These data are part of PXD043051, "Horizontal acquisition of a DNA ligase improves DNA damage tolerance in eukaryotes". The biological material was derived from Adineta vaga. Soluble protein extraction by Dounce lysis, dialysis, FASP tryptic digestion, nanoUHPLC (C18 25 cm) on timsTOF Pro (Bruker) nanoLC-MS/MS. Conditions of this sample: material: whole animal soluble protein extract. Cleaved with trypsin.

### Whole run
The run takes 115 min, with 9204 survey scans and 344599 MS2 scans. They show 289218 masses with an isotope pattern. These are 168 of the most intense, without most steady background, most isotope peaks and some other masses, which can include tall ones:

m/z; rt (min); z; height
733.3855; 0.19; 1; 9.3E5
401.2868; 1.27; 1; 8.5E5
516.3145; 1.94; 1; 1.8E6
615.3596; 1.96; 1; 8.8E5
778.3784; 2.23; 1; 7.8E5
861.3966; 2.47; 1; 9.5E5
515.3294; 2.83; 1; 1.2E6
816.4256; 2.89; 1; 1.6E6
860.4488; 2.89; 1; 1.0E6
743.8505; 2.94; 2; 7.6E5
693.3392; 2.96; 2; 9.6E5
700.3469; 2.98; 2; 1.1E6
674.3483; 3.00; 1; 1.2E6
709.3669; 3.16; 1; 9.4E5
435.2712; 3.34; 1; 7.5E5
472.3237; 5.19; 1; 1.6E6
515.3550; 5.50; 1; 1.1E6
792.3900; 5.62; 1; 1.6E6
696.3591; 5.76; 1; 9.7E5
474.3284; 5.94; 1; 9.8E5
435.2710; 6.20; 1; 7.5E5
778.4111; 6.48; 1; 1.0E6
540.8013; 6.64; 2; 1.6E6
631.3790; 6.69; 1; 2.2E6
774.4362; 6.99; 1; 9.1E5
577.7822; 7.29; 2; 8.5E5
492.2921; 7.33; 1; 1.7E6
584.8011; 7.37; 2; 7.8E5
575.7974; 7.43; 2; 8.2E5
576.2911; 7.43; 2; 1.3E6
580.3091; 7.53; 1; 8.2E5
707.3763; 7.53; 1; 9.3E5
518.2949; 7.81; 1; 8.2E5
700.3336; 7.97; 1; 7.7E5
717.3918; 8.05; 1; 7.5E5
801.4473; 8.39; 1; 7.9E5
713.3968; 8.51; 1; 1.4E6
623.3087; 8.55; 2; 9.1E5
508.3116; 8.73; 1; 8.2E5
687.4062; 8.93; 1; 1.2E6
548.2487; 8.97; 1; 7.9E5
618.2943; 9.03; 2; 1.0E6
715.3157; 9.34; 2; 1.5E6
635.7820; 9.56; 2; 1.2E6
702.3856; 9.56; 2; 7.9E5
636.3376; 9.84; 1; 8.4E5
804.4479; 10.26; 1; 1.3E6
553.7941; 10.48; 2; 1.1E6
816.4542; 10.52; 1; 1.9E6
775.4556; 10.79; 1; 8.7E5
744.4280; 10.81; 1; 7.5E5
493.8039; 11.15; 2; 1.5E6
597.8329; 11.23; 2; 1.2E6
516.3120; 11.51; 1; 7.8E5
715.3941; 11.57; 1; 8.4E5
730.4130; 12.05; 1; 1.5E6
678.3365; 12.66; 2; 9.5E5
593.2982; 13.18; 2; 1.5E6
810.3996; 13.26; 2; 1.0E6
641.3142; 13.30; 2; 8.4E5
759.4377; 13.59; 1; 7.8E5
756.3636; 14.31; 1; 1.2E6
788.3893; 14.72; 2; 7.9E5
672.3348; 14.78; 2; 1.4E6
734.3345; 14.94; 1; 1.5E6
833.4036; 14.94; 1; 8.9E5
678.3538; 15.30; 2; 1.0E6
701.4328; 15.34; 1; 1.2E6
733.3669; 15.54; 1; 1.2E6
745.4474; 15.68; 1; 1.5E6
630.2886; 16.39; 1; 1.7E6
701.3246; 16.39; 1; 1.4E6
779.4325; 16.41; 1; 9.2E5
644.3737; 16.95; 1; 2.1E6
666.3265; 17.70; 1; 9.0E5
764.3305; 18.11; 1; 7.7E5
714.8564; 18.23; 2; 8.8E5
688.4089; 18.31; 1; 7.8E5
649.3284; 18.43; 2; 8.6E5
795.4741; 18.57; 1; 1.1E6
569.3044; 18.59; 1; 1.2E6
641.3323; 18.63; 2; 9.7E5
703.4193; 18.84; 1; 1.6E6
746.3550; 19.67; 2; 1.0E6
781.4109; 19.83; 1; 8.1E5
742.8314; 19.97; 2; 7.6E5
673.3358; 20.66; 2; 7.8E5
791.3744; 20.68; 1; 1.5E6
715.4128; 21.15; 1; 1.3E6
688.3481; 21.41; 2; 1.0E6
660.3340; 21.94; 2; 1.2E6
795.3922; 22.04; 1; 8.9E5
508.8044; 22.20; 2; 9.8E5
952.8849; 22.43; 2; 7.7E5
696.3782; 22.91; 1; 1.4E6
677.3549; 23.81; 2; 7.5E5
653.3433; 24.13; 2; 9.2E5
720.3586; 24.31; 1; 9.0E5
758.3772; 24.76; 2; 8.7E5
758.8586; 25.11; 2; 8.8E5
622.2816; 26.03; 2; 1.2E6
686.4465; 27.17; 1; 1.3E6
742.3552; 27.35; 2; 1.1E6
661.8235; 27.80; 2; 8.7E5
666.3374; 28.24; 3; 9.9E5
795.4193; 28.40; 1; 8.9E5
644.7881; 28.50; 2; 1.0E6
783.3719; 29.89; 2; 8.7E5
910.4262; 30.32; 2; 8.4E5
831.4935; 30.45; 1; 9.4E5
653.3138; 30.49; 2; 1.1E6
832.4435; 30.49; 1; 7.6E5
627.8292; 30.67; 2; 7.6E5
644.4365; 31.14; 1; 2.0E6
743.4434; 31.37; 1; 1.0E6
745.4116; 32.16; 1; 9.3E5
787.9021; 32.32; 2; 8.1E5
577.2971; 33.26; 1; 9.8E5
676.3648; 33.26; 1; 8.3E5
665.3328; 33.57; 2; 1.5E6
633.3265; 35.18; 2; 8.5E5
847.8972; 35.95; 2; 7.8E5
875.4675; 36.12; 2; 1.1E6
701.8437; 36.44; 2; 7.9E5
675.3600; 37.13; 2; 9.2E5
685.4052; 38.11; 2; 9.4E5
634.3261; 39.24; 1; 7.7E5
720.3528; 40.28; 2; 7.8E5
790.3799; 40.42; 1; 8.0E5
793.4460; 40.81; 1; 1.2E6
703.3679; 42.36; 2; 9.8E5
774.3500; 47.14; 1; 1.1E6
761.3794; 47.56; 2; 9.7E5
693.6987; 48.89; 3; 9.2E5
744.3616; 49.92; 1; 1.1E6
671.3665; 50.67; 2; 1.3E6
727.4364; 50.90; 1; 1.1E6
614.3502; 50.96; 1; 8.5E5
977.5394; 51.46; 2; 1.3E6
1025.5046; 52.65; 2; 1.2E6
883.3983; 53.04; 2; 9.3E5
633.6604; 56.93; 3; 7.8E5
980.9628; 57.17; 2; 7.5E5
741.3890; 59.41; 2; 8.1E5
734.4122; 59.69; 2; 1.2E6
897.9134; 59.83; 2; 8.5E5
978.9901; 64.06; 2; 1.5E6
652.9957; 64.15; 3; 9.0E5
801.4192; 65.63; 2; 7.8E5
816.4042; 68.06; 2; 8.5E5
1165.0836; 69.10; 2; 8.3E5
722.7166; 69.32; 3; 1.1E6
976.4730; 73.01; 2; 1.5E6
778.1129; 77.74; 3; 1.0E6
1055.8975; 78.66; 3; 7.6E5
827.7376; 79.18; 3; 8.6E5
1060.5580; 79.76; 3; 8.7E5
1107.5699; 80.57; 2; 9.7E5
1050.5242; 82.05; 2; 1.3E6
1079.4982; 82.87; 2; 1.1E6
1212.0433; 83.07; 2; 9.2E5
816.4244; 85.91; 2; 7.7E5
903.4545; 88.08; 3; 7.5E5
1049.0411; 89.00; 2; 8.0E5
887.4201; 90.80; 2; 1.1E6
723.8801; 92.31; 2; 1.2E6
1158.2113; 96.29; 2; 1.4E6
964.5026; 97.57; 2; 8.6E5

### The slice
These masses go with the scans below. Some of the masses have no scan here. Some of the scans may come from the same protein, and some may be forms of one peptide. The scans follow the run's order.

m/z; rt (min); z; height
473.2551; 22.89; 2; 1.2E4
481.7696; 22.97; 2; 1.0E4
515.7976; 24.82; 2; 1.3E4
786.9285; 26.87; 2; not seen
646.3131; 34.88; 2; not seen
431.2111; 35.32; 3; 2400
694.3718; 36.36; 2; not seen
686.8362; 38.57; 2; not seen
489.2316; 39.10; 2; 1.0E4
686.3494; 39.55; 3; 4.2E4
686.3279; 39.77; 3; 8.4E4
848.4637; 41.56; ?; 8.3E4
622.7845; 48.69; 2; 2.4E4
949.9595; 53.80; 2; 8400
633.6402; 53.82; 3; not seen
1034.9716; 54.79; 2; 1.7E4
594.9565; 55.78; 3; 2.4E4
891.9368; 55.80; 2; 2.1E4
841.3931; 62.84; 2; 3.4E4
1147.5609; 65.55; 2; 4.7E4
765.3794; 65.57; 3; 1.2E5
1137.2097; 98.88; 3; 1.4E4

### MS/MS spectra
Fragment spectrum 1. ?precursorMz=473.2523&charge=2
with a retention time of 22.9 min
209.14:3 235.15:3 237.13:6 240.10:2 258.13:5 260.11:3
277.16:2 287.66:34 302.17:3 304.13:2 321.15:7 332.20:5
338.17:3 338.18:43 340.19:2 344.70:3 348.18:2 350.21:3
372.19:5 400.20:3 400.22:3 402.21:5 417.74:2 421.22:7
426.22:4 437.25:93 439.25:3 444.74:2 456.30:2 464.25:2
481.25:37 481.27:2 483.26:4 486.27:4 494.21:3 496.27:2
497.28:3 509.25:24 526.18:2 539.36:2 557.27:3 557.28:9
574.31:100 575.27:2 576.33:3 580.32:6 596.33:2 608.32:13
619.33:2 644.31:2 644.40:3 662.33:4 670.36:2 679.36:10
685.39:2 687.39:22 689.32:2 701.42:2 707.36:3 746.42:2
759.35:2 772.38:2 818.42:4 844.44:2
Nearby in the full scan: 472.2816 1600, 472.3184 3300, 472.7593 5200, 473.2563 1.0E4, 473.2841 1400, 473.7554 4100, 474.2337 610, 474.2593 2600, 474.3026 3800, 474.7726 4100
Possible identities:
1. [-17.0265]-QFLHVYR (prob. 99%)
Source protein: a variant or close relative of EF-hand domain-containing protein (JYZ213_LOCUS28829, A0A814Z340, Adineta steineri)
Peak annotations: y4^2 = 287.66, y2-NH3 = 321.15, y2 = 338.18, b3 = 372.19, int HVY = 400.20, y6^2 = 417.74, y3 = 437.25, precursor-H2O^2 = 464.25, a4 = 481.25, b4 = 509.25, y4-NH3 = 557.28, y4 = 574.31, a5 = 580.32, b5 = 608.32, y5-NH3 = 670.36, y5 = 687.39

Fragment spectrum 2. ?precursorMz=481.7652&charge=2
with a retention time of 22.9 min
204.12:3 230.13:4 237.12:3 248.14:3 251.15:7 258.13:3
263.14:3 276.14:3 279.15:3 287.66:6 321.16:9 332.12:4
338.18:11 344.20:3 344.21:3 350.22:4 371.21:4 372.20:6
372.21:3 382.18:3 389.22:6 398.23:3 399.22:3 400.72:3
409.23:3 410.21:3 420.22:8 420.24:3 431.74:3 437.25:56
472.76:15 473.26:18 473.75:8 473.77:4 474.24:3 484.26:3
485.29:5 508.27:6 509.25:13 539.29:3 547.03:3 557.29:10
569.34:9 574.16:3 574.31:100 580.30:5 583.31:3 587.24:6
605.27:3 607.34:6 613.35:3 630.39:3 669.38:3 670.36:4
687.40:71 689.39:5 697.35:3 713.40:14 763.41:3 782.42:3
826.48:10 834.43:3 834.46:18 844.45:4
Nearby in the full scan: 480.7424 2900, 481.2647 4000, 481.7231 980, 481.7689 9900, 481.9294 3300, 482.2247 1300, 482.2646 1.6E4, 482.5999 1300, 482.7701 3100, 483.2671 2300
Relative to scan 1, the neutral mass is about 17.03 Da heavier. Recurring here: scan 1's y2, y3, y4, y4^2 and y5. Shifted by that mass: that scan's b3 to 389.22.
Possible identities:
1. QFLHVYR (prob. 90%)
Source protein: a variant or close relative of EF-hand domain-containing protein (JYZ213_LOCUS28829, A0A814Z340, Adineta steineri)
Peak annotations: a2 = 248.14, int LH = 251.15, int VY = 263.14, b2 = 276.14, y4^2 = 287.66, y2-NH3 = 321.16, y2 = 338.18, y5^2 = 344.20, int LHV = 350.22, b3-H2O = 371.21, b3 = 389.22, y6-NH3^2 = 409.23, y3-NH3 = 420.22, y3 = 437.25, precursor-H2O^2 = 472.76, precursor-NH3^2 = 473.26, b4-H2O = 508.27, b4-NH3 = 509.25, y4-NH3 = 557.29, y4 = 574.31, b5-H2O = 607.34, y5-NH3 = 670.36, y5 = 687.40, y6 = 834.46

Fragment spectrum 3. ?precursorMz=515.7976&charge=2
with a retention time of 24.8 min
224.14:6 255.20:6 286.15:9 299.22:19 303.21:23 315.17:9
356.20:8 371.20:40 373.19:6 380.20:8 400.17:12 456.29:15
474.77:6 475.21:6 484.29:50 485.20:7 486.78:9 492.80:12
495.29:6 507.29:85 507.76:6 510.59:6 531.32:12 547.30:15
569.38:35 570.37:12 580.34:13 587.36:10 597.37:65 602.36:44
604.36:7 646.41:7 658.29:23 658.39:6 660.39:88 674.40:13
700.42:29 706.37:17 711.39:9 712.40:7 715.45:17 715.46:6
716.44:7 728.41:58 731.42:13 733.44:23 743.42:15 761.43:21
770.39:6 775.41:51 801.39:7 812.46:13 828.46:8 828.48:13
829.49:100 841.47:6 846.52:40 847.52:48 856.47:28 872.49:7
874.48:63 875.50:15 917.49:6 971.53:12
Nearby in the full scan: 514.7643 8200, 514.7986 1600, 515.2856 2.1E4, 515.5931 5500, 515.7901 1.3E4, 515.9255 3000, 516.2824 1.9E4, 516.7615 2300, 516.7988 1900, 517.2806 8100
Possible identities:
1. RVDLIMQR (prob. 99%)
Source protein: a variant or close relative of EF-hand domain-containing protein (JYZ213_LOCUS28829, A0A814Z340, Adineta steineri)
Peak annotations: y2-NH3 = 286.15, b6-NH3^2 = 356.20, b3 = 371.20, b4 = 484.29, precursor-NH3^2 = 507.29, y4 = 547.30, a5 = 569.38, b5-NH3 = 580.34, b5 = 597.37, y5 = 660.39, a6 = 700.42, b6-NH3 = 711.39, b6 = 728.41, y6 = 775.41, a7 = 828.48, b7 = 856.47, y7 = 874.48

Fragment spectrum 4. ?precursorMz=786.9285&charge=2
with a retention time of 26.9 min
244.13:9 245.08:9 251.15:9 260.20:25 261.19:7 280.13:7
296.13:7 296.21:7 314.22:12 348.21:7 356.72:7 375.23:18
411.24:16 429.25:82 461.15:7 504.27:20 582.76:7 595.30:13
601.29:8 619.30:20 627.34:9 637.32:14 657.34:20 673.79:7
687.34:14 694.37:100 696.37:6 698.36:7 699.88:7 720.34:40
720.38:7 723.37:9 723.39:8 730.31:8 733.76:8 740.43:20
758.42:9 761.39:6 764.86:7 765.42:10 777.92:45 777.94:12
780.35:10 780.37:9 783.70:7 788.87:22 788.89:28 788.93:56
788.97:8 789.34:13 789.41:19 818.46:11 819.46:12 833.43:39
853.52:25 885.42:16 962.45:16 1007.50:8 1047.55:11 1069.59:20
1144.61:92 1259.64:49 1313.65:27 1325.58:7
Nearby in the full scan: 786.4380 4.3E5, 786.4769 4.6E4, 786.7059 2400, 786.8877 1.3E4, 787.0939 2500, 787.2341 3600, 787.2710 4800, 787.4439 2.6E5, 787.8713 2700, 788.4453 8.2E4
Possible identities:
1. GKKDPTILTDEDIK (prob. 99%)
Source protein: EF-hand domain-containing protein (JYZ213_LOCUS28829, A0A814Z340, Adineta steineri)
Peak annotations: int KD = 244.13, int DE = 245.08, y2 = 260.20, b3-H2O = 296.21, b3 = 314.22, y3 = 375.23, b4-H2O = 411.24, b4 = 429.25, int TDED = 461.15, y4 = 504.27, y5-H2O = 601.29, y5 = 619.30, b6 = 627.34, b12^2 = 657.34, y12^2 = 694.37, y6 = 720.34, b7 = 740.43, y13^2 = 758.42, precursor-H2O^2 = 777.92, y7 = 833.43, b8 = 853.52, y9 = 1047.55, b10 = 1069.59, y10 = 1144.61, y11 = 1259.64, b12 = 1313.65

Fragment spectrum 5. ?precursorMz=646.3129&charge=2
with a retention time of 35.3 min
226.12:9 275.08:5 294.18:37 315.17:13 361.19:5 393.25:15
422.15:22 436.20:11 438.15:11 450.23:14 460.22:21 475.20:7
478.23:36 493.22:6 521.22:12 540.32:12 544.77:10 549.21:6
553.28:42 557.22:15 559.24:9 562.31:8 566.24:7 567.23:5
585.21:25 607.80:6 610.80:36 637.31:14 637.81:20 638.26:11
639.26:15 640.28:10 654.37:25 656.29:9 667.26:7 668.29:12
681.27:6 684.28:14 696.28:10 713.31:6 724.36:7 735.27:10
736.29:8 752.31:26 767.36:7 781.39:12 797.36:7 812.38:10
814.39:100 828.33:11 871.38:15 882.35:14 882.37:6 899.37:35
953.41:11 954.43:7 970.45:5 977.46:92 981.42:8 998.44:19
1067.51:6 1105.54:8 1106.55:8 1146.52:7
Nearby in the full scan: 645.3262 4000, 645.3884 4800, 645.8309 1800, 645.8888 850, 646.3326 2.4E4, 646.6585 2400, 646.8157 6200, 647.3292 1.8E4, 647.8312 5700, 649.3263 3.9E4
Possible identities:
1. ADKYC[+57.0215]NFVFK (prob. 99%)
Source protein: EF-hand domain-containing protein (JYZ213_LOCUS28829, A0A814Z340, Adineta steineri)
Peak annotations: int C[+57.0215]N = 275.08, y2 = 294.18, b3 = 315.17, int NFV = 361.19, y3 = 393.25, int C[+57.0215]NF = 422.15, int YC[+57.0215]N = 438.15, a4 = 450.23, b4-H2O = 460.22, b4 = 478.23, int C[+57.0215]NFV = 521.22, y4 = 540.32, y8-NH3^2 = 544.77, y8^2 = 553.28, int KYC[+57.0215]N = 566.24, int YC[+57.0215]NF = 585.21, y9^2 = 610.80, precursor-H2O^2 = 637.31, precursor-NH3^2 = 637.81, b5 = 638.26, y5 = 654.37, b6-NH3 = 735.27, b6 = 752.31, y6-NH3 = 797.36, y6 = 814.39, a7 = 871.38, b7-NH3 = 882.35, b7 = 899.37, a8 = 970.45, y7 = 977.46, b8-NH3 = 981.42, b8 = 998.44, y8 = 1105.54, y8 iso1 = 1106.55

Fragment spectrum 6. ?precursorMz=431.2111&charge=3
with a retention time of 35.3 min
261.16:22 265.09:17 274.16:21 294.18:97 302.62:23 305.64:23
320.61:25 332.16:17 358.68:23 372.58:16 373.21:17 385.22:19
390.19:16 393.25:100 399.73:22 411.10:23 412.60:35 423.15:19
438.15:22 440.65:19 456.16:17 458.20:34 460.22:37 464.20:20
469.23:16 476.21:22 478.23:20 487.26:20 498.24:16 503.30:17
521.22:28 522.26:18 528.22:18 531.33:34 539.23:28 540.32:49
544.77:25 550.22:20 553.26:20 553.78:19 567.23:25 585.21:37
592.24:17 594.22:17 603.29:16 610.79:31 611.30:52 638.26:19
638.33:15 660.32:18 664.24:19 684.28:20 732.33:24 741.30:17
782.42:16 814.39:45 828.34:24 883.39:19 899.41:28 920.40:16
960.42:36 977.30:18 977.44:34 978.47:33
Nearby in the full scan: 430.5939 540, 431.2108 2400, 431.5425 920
The same neutral mass as scan 5, in a different charge state and at about the same time. Shared peaks include that scan's b4, b5, y2, y3, y4, y6, y7 and y9^2.
Possible identities:
1. ADKYC[+57.0215]NFVFK (prob. 99%)
Source protein: EF-hand domain-containing protein (JYZ213_LOCUS28829, A0A814Z340, Adineta steineri)
Peak annotations: y2 = 294.18, y3 = 393.25, b4-H2O = 460.22, b4 = 478.23, int C[+57.0215]NFV = 521.22, y4 = 540.32, y8-NH3^2 = 544.77, int YC[+57.0215]NF = 585.21, y9^2 = 610.79, b5 = 638.26, y6 = 814.39, y7-NH3 = 960.42, y7 = 977.44

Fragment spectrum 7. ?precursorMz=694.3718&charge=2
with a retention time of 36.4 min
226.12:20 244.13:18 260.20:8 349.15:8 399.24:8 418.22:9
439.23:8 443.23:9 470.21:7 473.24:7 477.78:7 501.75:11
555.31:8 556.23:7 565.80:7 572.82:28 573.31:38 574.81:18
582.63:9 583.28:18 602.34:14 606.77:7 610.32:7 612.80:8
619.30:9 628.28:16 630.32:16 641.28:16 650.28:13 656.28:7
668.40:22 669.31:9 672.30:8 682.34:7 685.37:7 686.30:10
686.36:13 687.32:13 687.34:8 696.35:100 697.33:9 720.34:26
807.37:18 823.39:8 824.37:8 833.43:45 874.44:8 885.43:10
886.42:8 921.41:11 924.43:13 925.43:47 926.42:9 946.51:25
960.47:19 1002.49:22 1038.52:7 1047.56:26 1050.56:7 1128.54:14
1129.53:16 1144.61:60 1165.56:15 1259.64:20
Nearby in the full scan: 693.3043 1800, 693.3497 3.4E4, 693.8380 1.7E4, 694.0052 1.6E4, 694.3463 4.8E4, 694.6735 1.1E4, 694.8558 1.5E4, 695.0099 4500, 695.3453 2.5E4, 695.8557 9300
Against scan 4, this peptide measures about 185.11 Da lighter. Recurring here: scan 4's y2, y5, y6, y7, y9, y10 and y11. Moved by the same mass: scan 4's b4 to 244.13 (b2 here), b7 to 555.31 (b5 here), b8 to 668.40 (b6 here), b12 to 1128.54 (b10 here).
Possible identities:
1. KDPTILTDEDIK (prob. 99%)
Source protein: EF-hand domain-containing protein (JYZ213_LOCUS28829, A0A814Z340, Adineta steineri)
Peak annotations: b2-H2O = 226.12, b2 = 244.13, y2 = 260.20, b5 = 555.31, y10^2 = 572.82, y10^2 iso1 = 573.31, b11-NH3^2 = 612.80, y5 = 619.30, y11^2 = 630.32, b6 = 668.40, precursor-H2O^2 = 685.37, y6 = 720.34, y7 = 833.43, y8 = 946.51, y9 = 1047.56, b10 = 1128.54, y10 = 1144.61, y11 = 1259.64

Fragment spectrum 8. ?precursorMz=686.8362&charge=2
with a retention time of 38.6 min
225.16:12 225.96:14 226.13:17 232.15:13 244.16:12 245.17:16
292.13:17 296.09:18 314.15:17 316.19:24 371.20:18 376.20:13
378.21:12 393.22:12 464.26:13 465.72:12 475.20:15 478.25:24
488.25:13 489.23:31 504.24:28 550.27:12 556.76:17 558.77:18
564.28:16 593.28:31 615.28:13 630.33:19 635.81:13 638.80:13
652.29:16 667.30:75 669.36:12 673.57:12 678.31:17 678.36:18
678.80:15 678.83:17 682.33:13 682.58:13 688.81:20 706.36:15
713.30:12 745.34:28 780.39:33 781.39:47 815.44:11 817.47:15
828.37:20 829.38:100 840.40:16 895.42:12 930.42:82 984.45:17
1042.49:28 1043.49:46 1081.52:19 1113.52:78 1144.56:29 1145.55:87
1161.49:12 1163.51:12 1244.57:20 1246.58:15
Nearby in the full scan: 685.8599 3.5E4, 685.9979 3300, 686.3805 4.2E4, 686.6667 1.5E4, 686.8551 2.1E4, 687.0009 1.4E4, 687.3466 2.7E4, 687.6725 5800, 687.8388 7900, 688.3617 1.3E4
Possible identities:
1. KMAFDIYDQNK (prob. 99%)
Source protein: EF-hand domain-containing protein (JYZ213_LOCUS28829, A0A814Z340, Adineta steineri)
Peak annotations: b3-NH3 = 314.15, y3-H2O = 371.20, b4 = 478.25, y4 = 504.24, b9^2 = 556.76, b5 = 593.28, y5 = 667.30, precursor-NH3^2 = 678.31, a6 = 678.36, b6 = 706.36, y6 = 780.39, y7 = 895.42, b8 = 984.45, y8 = 1042.49, y9 = 1113.52, y10 = 1244.57

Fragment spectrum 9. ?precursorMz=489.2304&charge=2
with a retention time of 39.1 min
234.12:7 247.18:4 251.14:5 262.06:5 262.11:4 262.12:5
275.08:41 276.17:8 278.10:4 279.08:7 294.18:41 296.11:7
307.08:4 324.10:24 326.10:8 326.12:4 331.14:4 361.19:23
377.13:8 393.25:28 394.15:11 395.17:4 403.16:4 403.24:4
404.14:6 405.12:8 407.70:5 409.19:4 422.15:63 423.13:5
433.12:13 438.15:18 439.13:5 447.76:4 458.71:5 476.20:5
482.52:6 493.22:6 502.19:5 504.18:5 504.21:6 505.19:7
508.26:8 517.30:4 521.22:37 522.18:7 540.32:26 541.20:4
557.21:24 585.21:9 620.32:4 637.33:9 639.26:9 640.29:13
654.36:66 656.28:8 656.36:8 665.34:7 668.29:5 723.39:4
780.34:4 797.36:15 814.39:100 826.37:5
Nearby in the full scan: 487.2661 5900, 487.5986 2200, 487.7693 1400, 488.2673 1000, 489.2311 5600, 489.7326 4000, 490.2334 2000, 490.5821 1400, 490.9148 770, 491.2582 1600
Compared with scan 5, this peptide measures about 314.17 Da lighter. Shared peaks include that scan's y2, y3, y4, y5 and y6. Moved by the same mass: scan 5's b5 to 324.10 (b2 here), b6 to 438.15 (b3 here), b7 to 585.21 (b4 here).
Possible identities:
1. YC[+57.0215]NFVFK (prob. 99%)
Source protein: EF-hand domain-containing protein (JYZ213_LOCUS28829, A0A814Z340, Adineta steineri)
Peak annotations: int NF-CO = 234.12, int NF = 262.12, int C[+57.0215]N = 275.08, y2-H2O = 276.17, y2 = 294.18, a2 = 296.11, b2 = 324.10, int NFV = 361.19, y3 = 393.25, y6^2 = 407.70, int C[+57.0215]NF = 422.15, b3 = 438.15, int NFVF = 508.26, int C[+57.0215]NFV = 521.22, y4 = 540.32, a4 = 557.21, b4 = 585.21, y5-NH3 = 637.33, y5 = 654.36, y6-NH3 = 797.36, y6 = 814.39

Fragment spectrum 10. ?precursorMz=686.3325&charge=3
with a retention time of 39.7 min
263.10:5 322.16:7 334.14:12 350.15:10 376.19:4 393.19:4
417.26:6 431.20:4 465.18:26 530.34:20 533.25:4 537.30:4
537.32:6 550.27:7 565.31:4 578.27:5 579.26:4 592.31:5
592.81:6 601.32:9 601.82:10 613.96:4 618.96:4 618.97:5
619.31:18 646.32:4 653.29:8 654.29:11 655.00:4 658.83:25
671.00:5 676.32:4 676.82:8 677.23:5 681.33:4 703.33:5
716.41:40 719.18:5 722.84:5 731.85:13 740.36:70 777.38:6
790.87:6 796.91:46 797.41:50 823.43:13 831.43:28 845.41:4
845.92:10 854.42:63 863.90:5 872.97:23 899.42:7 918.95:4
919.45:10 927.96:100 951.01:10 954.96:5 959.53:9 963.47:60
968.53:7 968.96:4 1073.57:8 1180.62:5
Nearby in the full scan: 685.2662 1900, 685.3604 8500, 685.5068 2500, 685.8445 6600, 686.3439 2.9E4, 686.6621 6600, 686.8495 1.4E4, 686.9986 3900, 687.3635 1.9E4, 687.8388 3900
Possible identities:
1. MAFDIYDQNKDGQ[+0.9840]INRK (prob. 98%)
Source protein: EF-hand domain-containing protein (JYZ213_LOCUS28829, A0A814Z340, Adineta steineri)
Peak annotations: int FD = 263.10, a3 = 322.16, int AFD = 334.14, b3 = 350.15, int FDI = 376.19, y3 = 417.26, b4 = 465.18, y4 = 530.34, y9^2 = 537.30, a5 = 550.27, b5 = 578.27, y10-H2O^2 = 592.31, y10-NH3^2 = 592.81, y10^2 = 601.32, y10^2 iso1 = 601.82, y15^3 = 618.97, y11^2 = 658.83, y6 = 716.41, y12-NH3^2 = 731.85, y12^2 = 740.36, y13^2 = 796.91, y13^2 iso1 = 797.41, y7 = 831.43, y14-H2O^2 = 845.41, y14-NH3^2 = 845.92, y14^2 = 854.42, y15-H2O^2 = 918.95, y15-NH3^2 = 919.45, y15^2 = 927.96, y16-NH3^2 = 954.96, y8 = 959.53, y16^2 = 963.47, y9 = 1073.57

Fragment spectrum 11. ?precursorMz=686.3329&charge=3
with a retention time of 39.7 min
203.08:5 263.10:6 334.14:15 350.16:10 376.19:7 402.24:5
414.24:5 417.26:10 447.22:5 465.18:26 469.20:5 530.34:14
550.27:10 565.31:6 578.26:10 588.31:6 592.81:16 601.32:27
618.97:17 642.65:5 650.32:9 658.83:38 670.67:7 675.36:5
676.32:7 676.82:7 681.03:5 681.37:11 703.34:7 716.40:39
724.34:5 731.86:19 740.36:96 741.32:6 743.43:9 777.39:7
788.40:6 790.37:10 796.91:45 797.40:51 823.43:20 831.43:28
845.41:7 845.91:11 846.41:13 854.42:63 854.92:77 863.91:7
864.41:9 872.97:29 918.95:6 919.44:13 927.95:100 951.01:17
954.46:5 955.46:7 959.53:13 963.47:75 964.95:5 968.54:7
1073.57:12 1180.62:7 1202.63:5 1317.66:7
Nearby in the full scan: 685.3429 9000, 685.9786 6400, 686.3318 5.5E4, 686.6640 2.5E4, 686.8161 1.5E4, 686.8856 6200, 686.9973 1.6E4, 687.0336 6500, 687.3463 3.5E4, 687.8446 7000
The same precursor as scan 10 and at about the same time. Recurring here: that scan's y10^2, y11^2, y12^2, y13^2, y14^2, y15^2, y15^3 and y16^2.
Possible identities:
1. MAFDIYDQNKDGQ[+0.9840]INRK (prob. 95%)
Source protein: EF-hand domain-containing protein (JYZ213_LOCUS28829, A0A814Z340, Adineta steineri)
Peak annotations: b2 = 203.08, int FD = 263.10, int AFD = 334.14, b3 = 350.16, int FDI = 376.19, y3 = 417.26, int AFDI = 447.22, b4 = 465.18, y4 = 530.34, a5 = 550.27, b5 = 578.26, y10-NH3^2 = 592.81, y10^2 = 601.32, y15^3 = 618.97, y16^3 = 642.65, y11-NH3^2 = 650.32, y11^2 = 658.83, y6 = 716.40, y12-NH3^2 = 731.86, y12^2 = 740.36, b6 = 741.32, y13-NH3^2 = 788.40, y13^2 = 796.91, y13^2 iso1 = 797.40, y7 = 831.43, y14-H2O^2 = 845.41, y14-NH3^2 = 845.91, y14-NH3^2 iso1 = 846.41, y14^2 = 854.42, y14^2 iso1 = 854.92, y15-H2O^2 = 918.95, y15-NH3^2 = 919.44, y15^2 = 927.95, y16-H2O^2 = 954.46, y8 = 959.53, y16^2 = 963.47, y9 = 1073.57

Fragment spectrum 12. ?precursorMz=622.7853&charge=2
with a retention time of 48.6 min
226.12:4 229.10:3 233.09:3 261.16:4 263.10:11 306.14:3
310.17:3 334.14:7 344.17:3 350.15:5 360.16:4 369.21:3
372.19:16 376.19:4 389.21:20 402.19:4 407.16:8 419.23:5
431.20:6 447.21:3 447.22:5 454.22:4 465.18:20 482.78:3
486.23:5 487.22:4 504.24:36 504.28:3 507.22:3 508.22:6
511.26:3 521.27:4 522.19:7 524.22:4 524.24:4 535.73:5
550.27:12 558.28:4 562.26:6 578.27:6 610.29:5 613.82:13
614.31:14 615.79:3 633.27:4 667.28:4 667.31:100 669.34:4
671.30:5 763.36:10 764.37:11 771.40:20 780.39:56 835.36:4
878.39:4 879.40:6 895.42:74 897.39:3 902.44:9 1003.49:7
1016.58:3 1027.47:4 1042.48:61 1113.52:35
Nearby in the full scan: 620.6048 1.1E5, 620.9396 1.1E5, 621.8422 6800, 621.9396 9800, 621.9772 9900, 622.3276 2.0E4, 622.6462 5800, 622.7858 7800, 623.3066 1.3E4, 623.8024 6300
Compared with scan 8, the neutral mass is about 128.10 Da lighter. The peaks in common include scan 8's y4, y5, y6, y7, y8 and y9. Shifted by that mass: scan 8's b4 to 350.15 (b3 here), b5 to 465.18 (b4 here), b6 to 578.27 (b5 here).
Possible identities:
1. MAFDIYDQNK (prob. 99%)
Source protein: EF-hand domain-containing protein (JYZ213_LOCUS28829, A0A814Z340, Adineta steineri)
Peak annotations: y2 = 261.16, int FD = 263.10, int AFD = 334.14, b3 = 350.15, y3-NH3 = 372.19, int FDI = 376.19, y3 = 389.21, int YDQ = 407.16, int AFDI = 447.22, b4 = 465.18, y4-H2O = 486.23, y4-NH3 = 487.22, y4 = 504.24, a5 = 550.27, b5 = 578.27, y5 = 667.31, y6-NH3 = 763.36, y6 = 780.39, y7-NH3 = 878.39, y7 = 895.42, y8 = 1042.48, y9 = 1113.52

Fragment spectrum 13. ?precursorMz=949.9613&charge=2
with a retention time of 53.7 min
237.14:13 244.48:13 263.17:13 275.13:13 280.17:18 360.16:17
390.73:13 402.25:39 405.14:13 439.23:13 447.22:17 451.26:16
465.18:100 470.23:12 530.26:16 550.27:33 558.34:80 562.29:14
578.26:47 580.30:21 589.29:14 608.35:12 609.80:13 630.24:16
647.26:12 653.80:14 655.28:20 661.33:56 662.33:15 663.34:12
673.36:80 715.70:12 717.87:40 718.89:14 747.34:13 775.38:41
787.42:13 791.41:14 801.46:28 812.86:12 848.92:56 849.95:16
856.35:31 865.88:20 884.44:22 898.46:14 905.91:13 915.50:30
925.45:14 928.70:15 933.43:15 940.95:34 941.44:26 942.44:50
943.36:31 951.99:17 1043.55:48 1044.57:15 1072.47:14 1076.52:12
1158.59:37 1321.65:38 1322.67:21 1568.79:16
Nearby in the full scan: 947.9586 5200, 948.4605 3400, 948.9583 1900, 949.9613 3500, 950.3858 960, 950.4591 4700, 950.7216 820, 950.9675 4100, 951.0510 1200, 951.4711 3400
Compared with scan 12, the neutral mass is about 654.35 Da heavier. Recurring here: scan 12's b4 and b5. Moved by the same mass: that scan's y2 to 915.50 (y8 here), y3 to 1043.55 (y9 here), y4 to 1158.59 (y10 here), y5 to 1321.65 (y11 here).
Possible identities:
1. MAFDIYDQNKDGVINR (prob. 99%)
Source protein: a variant or close relative of EF-hand domain-containing protein (JYZ213_LOCUS28829, A0A814Z340, Adineta steineri)
Peak annotations: y3 = 402.25, int AFDI = 447.22, b4 = 465.18, a5 = 550.27, y5 = 558.34, b5 = 578.26, y11^2 = 661.33, y6 = 673.36, y12^2 = 717.87, y13^2 = 775.38, y7 = 801.46, y14^2 = 848.92, b7 = 856.35, y15^2 = 884.44, y8-NH3 = 898.46, y8 = 915.50, precursor-H2O^2 = 940.95, precursor-NH3^2 = 941.44, y9 = 1043.55, y10 = 1158.59, y11 = 1321.65

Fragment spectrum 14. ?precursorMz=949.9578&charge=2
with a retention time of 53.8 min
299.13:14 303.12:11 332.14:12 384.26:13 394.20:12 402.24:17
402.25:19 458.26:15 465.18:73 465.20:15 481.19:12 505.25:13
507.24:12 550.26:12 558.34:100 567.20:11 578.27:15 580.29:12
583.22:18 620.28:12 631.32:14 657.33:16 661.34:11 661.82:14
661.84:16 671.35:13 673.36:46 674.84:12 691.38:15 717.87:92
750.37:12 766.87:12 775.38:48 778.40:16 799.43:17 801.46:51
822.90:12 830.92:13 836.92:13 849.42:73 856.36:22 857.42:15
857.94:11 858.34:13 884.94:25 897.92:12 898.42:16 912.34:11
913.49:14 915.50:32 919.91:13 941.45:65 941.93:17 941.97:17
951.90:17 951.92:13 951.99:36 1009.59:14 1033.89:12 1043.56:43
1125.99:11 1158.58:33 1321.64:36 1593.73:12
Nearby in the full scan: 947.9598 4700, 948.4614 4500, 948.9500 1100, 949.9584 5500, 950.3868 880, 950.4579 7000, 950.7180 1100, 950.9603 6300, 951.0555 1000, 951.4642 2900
Same precursor as scan 13 and at about the same time. Shared peaks include scan 13's y7, y8, y9, y10, y11, y11^2, y12^2 and y13^2.
Possible identities:
1. MAFDIYDQNKDGVINR (prob. 99%)
Source protein: a variant or close relative of EF-hand domain-containing protein (JYZ213_LOCUS28829, A0A814Z340, Adineta steineri)
Peak annotations: b3-H2O = 332.14, y3 = 402.24, y8^2 = 458.26, b4 = 465.18, y5 = 558.34, b5 = 578.27, y11^2 = 661.34, y11^2 iso1 = 661.84, y6 = 673.36, y12^2 = 717.87, y13-NH3^2 = 766.87, y13^2 = 775.38, y7 = 801.46, b7 = 856.36, y8 = 915.50, precursor-NH3^2 = 941.45, y9 = 1043.56, y10 = 1158.58, y11 = 1321.64, b14-NH3 = 1593.73

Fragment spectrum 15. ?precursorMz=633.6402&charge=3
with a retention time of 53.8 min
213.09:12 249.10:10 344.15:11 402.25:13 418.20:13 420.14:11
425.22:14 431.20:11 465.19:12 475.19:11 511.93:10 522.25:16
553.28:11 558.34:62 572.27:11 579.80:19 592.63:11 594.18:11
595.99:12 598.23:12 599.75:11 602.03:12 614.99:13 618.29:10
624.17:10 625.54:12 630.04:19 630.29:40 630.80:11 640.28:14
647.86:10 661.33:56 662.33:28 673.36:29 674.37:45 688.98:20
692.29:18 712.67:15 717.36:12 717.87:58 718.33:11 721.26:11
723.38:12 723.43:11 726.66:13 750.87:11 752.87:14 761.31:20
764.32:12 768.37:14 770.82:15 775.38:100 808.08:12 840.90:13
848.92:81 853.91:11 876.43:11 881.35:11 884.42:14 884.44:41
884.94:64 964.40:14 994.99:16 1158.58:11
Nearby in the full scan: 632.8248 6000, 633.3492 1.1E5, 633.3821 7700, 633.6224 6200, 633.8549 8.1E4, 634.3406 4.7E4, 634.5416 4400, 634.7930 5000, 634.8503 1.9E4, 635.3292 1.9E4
Same neutral mass as scan 14, in a different charge state and at about the same time. Recurring here: that scan's y3, y5, y6, y10, y11^2, y12^2 and y13^2.
Possible identities:
1. MAFDIYDQNKDGVINR (prob. 99%)
Source protein: a variant or close relative of EF-hand domain-containing protein (JYZ213_LOCUS28829, A0A814Z340, Adineta steineri)
Peak annotations: y3 = 402.25, y5 = 558.34, y10^2 = 579.80, y11^2 = 661.33, y6 = 673.36, y12^2 = 717.87, y13^2 = 775.38, y14^2 = 848.92, y15^2 = 884.44, y15^2 iso1 = 884.94, y10 = 1158.58

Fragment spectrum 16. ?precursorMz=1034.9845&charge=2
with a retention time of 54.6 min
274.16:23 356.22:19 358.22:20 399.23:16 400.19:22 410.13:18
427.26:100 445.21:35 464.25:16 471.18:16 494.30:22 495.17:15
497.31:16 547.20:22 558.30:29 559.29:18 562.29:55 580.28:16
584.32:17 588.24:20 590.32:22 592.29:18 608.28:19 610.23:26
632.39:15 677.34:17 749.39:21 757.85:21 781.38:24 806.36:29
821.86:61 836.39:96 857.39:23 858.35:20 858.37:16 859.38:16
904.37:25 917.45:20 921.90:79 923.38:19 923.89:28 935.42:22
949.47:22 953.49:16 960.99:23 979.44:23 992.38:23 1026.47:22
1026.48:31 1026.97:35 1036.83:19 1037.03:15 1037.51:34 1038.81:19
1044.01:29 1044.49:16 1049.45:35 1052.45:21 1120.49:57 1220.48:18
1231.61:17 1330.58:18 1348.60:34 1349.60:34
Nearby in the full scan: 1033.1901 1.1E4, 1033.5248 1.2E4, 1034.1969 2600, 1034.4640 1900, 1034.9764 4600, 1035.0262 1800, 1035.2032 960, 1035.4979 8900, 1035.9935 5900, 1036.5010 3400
Possible identities:
1. IIEAMYDLANEEDRSGDK (prob. 99%)
Source protein: EF-hand domain-containing protein (JYZ213_LOCUS28829, A0A814Z340, Adineta steineri)
Peak annotations: b3 = 356.22, b4 = 427.26, int IEAM = 445.21, b5 = 558.30, y5 = 562.29, y11-H2O^2 = 608.28, y7 = 806.36, y14^2 = 821.86, b7 = 836.39, y15^2 = 857.39, y16^2 = 921.90, y8 = 935.42, b8 = 949.47, precursor-NH3^2 = 1026.47, precursor-NH3^2 iso1 = 1026.97, y9 = 1049.45, y10 = 1120.49, y12-H2O = 1330.58, y12 = 1348.60, y12 iso1 = 1349.60

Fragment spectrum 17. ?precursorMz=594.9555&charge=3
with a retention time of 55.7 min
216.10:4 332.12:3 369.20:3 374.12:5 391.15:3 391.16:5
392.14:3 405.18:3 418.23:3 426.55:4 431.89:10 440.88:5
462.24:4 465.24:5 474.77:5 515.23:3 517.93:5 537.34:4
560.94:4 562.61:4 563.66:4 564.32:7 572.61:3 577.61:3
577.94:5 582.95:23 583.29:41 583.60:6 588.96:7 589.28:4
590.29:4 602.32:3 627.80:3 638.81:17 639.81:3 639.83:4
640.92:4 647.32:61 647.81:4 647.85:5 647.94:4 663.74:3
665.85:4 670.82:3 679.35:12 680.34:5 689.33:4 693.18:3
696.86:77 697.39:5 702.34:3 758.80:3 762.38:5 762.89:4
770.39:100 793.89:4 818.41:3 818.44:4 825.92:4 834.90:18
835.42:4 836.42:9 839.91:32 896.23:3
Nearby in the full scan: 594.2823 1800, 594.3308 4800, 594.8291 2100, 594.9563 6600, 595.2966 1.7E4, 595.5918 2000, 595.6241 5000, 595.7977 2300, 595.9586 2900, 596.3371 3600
Possible identities:
1. NEFVQGC[+57.0215]LRDEFLR (prob. 99%)
Source protein: EF-hand domain-containing protein (JYZ213_LOCUS28829, A0A814Z340, Adineta steineri)
Peak annotations: a2 = 216.10, b3 = 391.16, y6^2 = 418.23, y4 = 564.32, y9^2 = 583.29, precursor-H2O^3 = 588.96, precursor-NH3^3 = 589.28, y10-NH3^2 = 638.81, y10^2 = 647.32, y5 = 679.35, y11^2 = 696.86, y12^2 = 770.39, y6-NH3 = 818.41, y13-H2O^2 = 825.92, y13^2 = 834.90

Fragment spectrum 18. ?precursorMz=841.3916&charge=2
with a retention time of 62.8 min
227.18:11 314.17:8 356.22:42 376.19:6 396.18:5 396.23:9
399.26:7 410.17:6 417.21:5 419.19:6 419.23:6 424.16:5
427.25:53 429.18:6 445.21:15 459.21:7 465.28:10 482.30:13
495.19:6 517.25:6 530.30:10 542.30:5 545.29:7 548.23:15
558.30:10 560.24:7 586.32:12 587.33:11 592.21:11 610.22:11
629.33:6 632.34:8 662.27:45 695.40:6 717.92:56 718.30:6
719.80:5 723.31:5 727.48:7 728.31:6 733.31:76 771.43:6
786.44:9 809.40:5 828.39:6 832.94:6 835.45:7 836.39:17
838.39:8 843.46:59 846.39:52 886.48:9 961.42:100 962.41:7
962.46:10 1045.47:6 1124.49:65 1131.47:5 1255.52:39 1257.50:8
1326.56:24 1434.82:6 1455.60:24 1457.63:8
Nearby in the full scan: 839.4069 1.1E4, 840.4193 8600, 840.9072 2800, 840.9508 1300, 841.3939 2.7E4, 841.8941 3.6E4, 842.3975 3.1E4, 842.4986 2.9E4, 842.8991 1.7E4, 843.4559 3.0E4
Against scan 16, the neutral mass is about 387.19 Da lighter. The peaks in common include scan 16's b3, b4, b5 and b7. Shifted by that mass, divided by the ion's charge: that scan's y8 to 548.23 (y4 here), y9 to 662.27 (y5 here), y10 to 733.31 (y6 here), y12 to 961.42 (y8 here), y16^2 to 728.31 (y12^2 here).
Possible identities:
1. IIEAMYDLANEEDR (prob. 99%)
Source protein: EF-hand domain-containing protein (JYZ213_LOCUS28829, A0A814Z340, Adineta steineri)
Peak annotations: b2 = 227.18, int IEA = 314.17, b3 = 356.22, a4 = 399.26, y3 = 419.19, b4 = 427.25, int IEAM = 445.21, int EAMY = 495.19, a5 = 530.30, y4 = 548.23, b5 = 558.30, y5 = 662.27, y12-NH3^2 = 719.80, y12^2 = 728.31, y6 = 733.31, y7-H2O = 828.39, b7 = 836.39, y7 = 846.39, y8 = 961.42, y9 = 1124.49, y10 = 1255.52, y11 = 1326.56, y12 = 1455.60

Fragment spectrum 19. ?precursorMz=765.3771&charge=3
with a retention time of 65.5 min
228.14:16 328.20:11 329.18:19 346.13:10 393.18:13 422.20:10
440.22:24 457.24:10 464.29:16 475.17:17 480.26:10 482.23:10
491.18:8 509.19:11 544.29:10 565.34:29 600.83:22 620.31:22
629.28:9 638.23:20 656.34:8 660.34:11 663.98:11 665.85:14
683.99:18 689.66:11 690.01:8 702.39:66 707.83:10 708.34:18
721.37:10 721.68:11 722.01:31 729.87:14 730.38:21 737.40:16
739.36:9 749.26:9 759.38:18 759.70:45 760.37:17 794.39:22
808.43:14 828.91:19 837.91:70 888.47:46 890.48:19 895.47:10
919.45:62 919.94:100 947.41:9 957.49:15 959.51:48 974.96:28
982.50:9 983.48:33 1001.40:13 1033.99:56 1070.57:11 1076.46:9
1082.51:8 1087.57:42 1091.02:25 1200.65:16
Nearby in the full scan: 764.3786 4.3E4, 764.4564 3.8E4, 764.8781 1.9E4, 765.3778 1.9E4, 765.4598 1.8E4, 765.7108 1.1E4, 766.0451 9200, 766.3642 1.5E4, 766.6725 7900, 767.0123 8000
Possible identities:
1. LNTQYTEEEIQAWHSGFLK (prob. 90%)
Source protein: EF-hand domain-containing protein (JYZ213_LOCUS28829, A0A814Z340, Adineta steineri)
Peak annotations: b2 = 228.14, b3 = 329.18, int TQY = 393.18, b4-NH3 = 440.22, b4 = 457.24, y4 = 464.29, b5 = 620.31, y17^3 = 689.66, precursor-H2O^3 = 759.38, precursor-NH3^3 = 759.70, y14-H2O^2 = 828.91, y14^2 = 837.91, y15^2 = 919.45, y15^2 iso1 = 919.94, y16-NH3^2 = 974.96, y16^2 = 983.48, y17^2 = 1033.99, y18-NH3^2 = 1082.51, y18^2 = 1091.02

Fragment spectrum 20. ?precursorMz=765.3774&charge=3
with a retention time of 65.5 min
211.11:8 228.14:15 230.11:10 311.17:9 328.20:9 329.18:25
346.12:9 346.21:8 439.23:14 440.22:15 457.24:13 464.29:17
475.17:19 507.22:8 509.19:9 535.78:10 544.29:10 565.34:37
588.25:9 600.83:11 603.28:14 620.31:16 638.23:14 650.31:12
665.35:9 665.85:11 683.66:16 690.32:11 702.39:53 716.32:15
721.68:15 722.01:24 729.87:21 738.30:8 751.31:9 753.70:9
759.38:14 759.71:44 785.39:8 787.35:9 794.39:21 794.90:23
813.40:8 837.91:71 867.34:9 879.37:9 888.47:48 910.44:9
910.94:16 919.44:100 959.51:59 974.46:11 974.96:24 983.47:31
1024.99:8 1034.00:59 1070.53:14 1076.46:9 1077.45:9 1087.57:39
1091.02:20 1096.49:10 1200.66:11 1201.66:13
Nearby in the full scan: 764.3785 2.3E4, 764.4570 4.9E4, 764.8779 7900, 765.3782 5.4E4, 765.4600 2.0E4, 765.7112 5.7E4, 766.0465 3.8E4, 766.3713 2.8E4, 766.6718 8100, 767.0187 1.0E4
Same precursor as scan 19 and at about the same time. Recurring here: scan 19's b4, b5, y4, y14^2, y15^2, y16^2, y17^2 and y18^2.
Possible identities:
1. LNTQYTEEEIQAWHSGFLK (prob. 90%)
Source protein: EF-hand domain-containing protein (JYZ213_LOCUS28829, A0A814Z340, Adineta steineri)
Peak annotations: b2-NH3 = 211.11, b2 = 228.14, int TQ = 230.11, b3-H2O = 311.17, b3 = 329.18, b4-H2O = 439.23, b4 = 457.24, y4 = 464.29, int NTQY = 507.22, b5-NH3 = 603.28, b5 = 620.31, precursor-H2O^3 = 759.38, precursor-NH3^3 = 759.71, y14^2 = 837.91, y15-H2O^2 = 910.44, y15-NH3^2 = 910.94, y15^2 = 919.44, y16-H2O^2 = 974.46, y16-NH3^2 = 974.96, y16^2 = 983.47, y17-H2O^2 = 1024.99, y17^2 = 1034.00, y18^2 = 1091.02

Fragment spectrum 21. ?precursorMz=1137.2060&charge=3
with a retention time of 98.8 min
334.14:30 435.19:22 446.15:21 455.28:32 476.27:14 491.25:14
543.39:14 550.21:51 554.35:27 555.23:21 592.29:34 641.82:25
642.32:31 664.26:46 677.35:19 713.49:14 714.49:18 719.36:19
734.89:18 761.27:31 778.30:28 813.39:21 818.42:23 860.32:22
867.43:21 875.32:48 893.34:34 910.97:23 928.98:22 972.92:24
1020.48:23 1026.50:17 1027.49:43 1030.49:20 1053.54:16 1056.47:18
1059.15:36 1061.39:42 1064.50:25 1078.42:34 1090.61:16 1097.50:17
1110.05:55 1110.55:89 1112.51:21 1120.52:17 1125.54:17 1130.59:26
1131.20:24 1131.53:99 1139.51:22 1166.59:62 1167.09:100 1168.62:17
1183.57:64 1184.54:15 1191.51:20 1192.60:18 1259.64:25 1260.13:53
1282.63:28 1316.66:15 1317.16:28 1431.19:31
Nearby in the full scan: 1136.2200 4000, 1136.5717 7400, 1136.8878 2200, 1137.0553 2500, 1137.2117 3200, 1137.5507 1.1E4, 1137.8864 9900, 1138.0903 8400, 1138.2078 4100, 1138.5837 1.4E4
Possible identities:
1. AFDTDNNNWIDFTEFLLAVGVSQHGNLEDK (prob. 90%)
Source protein: EF-hand domain-containing protein (JYZ213_LOCUS28829, A0A814Z340, Adineta steineri)
Peak annotations: b3 = 334.14, b4 = 435.19, int DTDN = 446.15, int TEFL = 491.25, b5 = 550.21, y11^2 = 592.29, y12^2 = 641.82, y12^2 iso1 = 642.32, b6 = 664.26, b7-NH3 = 761.27, b7 = 778.30, b8-NH3 = 875.32, y9 = 1027.49, b9-NH3 = 1061.39, y28^3 = 1064.50, b9 = 1078.42, y20^2 = 1110.05, y20^2 iso1 = 1110.55, precursor-H2O^3 = 1131.20, precursor-NH3^3 = 1131.53, y21^2 = 1166.59, y21^2 iso1 = 1167.09, y11 = 1183.57, b10 = 1191.51, y22^2 = 1259.64, y22^2 iso1 = 1260.13, y12 = 1282.63, y23^2 = 1316.66, y23^2 iso1 = 1317.16
Likely also present: DLIIVSNNC[+57.0215]GVDDFGLGLLLK, 2+, precursor 1138.11. Ions: b4 = 455.28, y5 = 543.39, b5 = 554.35, y7 = 713.49, y10 = 1090.61

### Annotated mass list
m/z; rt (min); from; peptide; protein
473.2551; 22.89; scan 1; [-17.0265]-QFLHVYR; a variant or close relative of EF-hand domain-containing protein (A0A814Z340)
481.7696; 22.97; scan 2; QFLHVYR; a variant or close relative of EF-hand domain-containing protein (A0A814Z340)
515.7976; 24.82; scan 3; RVDLIMQR; a variant or close relative of EF-hand domain-containing protein (A0A814Z340)
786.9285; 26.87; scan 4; GKKDPTILTDEDIK; EF-hand domain-containing protein (A0A814Z340)
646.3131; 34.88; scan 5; ADKYC[+57.0215]NFVFK; EF-hand domain-containing protein (A0A814Z340)
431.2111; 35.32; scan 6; ADKYC[+57.0215]NFVFK; EF-hand domain-containing protein (A0A814Z340)
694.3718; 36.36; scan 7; KDPTILTDEDIK; EF-hand domain-containing protein (A0A814Z340)
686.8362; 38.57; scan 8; KMAFDIYDQNK; EF-hand domain-containing protein (A0A814Z340)
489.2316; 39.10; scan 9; YC[+57.0215]NFVFK; EF-hand domain-containing protein (A0A814Z340)
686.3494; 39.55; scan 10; MAFDIYDQNKDGQ[+0.9840]INRK; EF-hand domain-containing protein (A0A814Z340)
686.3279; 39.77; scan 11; MAFDIYDQNKDGQ[+0.9840]INRK; EF-hand domain-containing protein (A0A814Z340)
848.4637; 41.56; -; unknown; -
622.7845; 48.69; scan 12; MAFDIYDQNK; EF-hand domain-containing protein (A0A814Z340)
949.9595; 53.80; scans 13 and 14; MAFDIYDQNKDGVINR; a variant or close relative of EF-hand domain-containing protein (A0A814Z340)
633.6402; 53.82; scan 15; MAFDIYDQNKDGVINR; a variant or close relative of EF-hand domain-containing protein (A0A814Z340)
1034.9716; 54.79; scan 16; IIEAMYDLANEEDRSGDK; EF-hand domain-containing protein (A0A814Z340)
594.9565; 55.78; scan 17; NEFVQGC[+57.0215]LRDEFLR; EF-hand domain-containing protein (A0A814Z340)
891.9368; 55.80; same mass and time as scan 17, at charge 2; NEFVQGC[+57.0215]LRDEFLR; EF-hand domain-containing protein (A0A814Z340)
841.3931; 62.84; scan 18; IIEAMYDLANEEDR; EF-hand domain-containing protein (A0A814Z340)
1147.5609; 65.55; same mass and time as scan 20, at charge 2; LNTQYTEEEIQAWHSGFLK; EF-hand domain-containing protein (A0A814Z340)
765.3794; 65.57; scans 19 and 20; LNTQYTEEEIQAWHSGFLK; EF-hand domain-containing protein (A0A814Z340)
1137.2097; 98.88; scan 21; AFDTDNNNWIDFTEFLLAVGVSQHGNLEDK; EF-hand domain-containing protein (A0A814Z340)

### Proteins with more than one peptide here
- Scans 1, 2, 3, 4, 5, 6, 7, 8, 9, 10, 11, 12, 13, 14, 15, 16, 17, 18, 19, 20 and 21: 15 peptides of EF-hand domain-containing protein (JYZ213_LOCUS28829, A0A814Z340, Adineta steineri) or of its close relatives.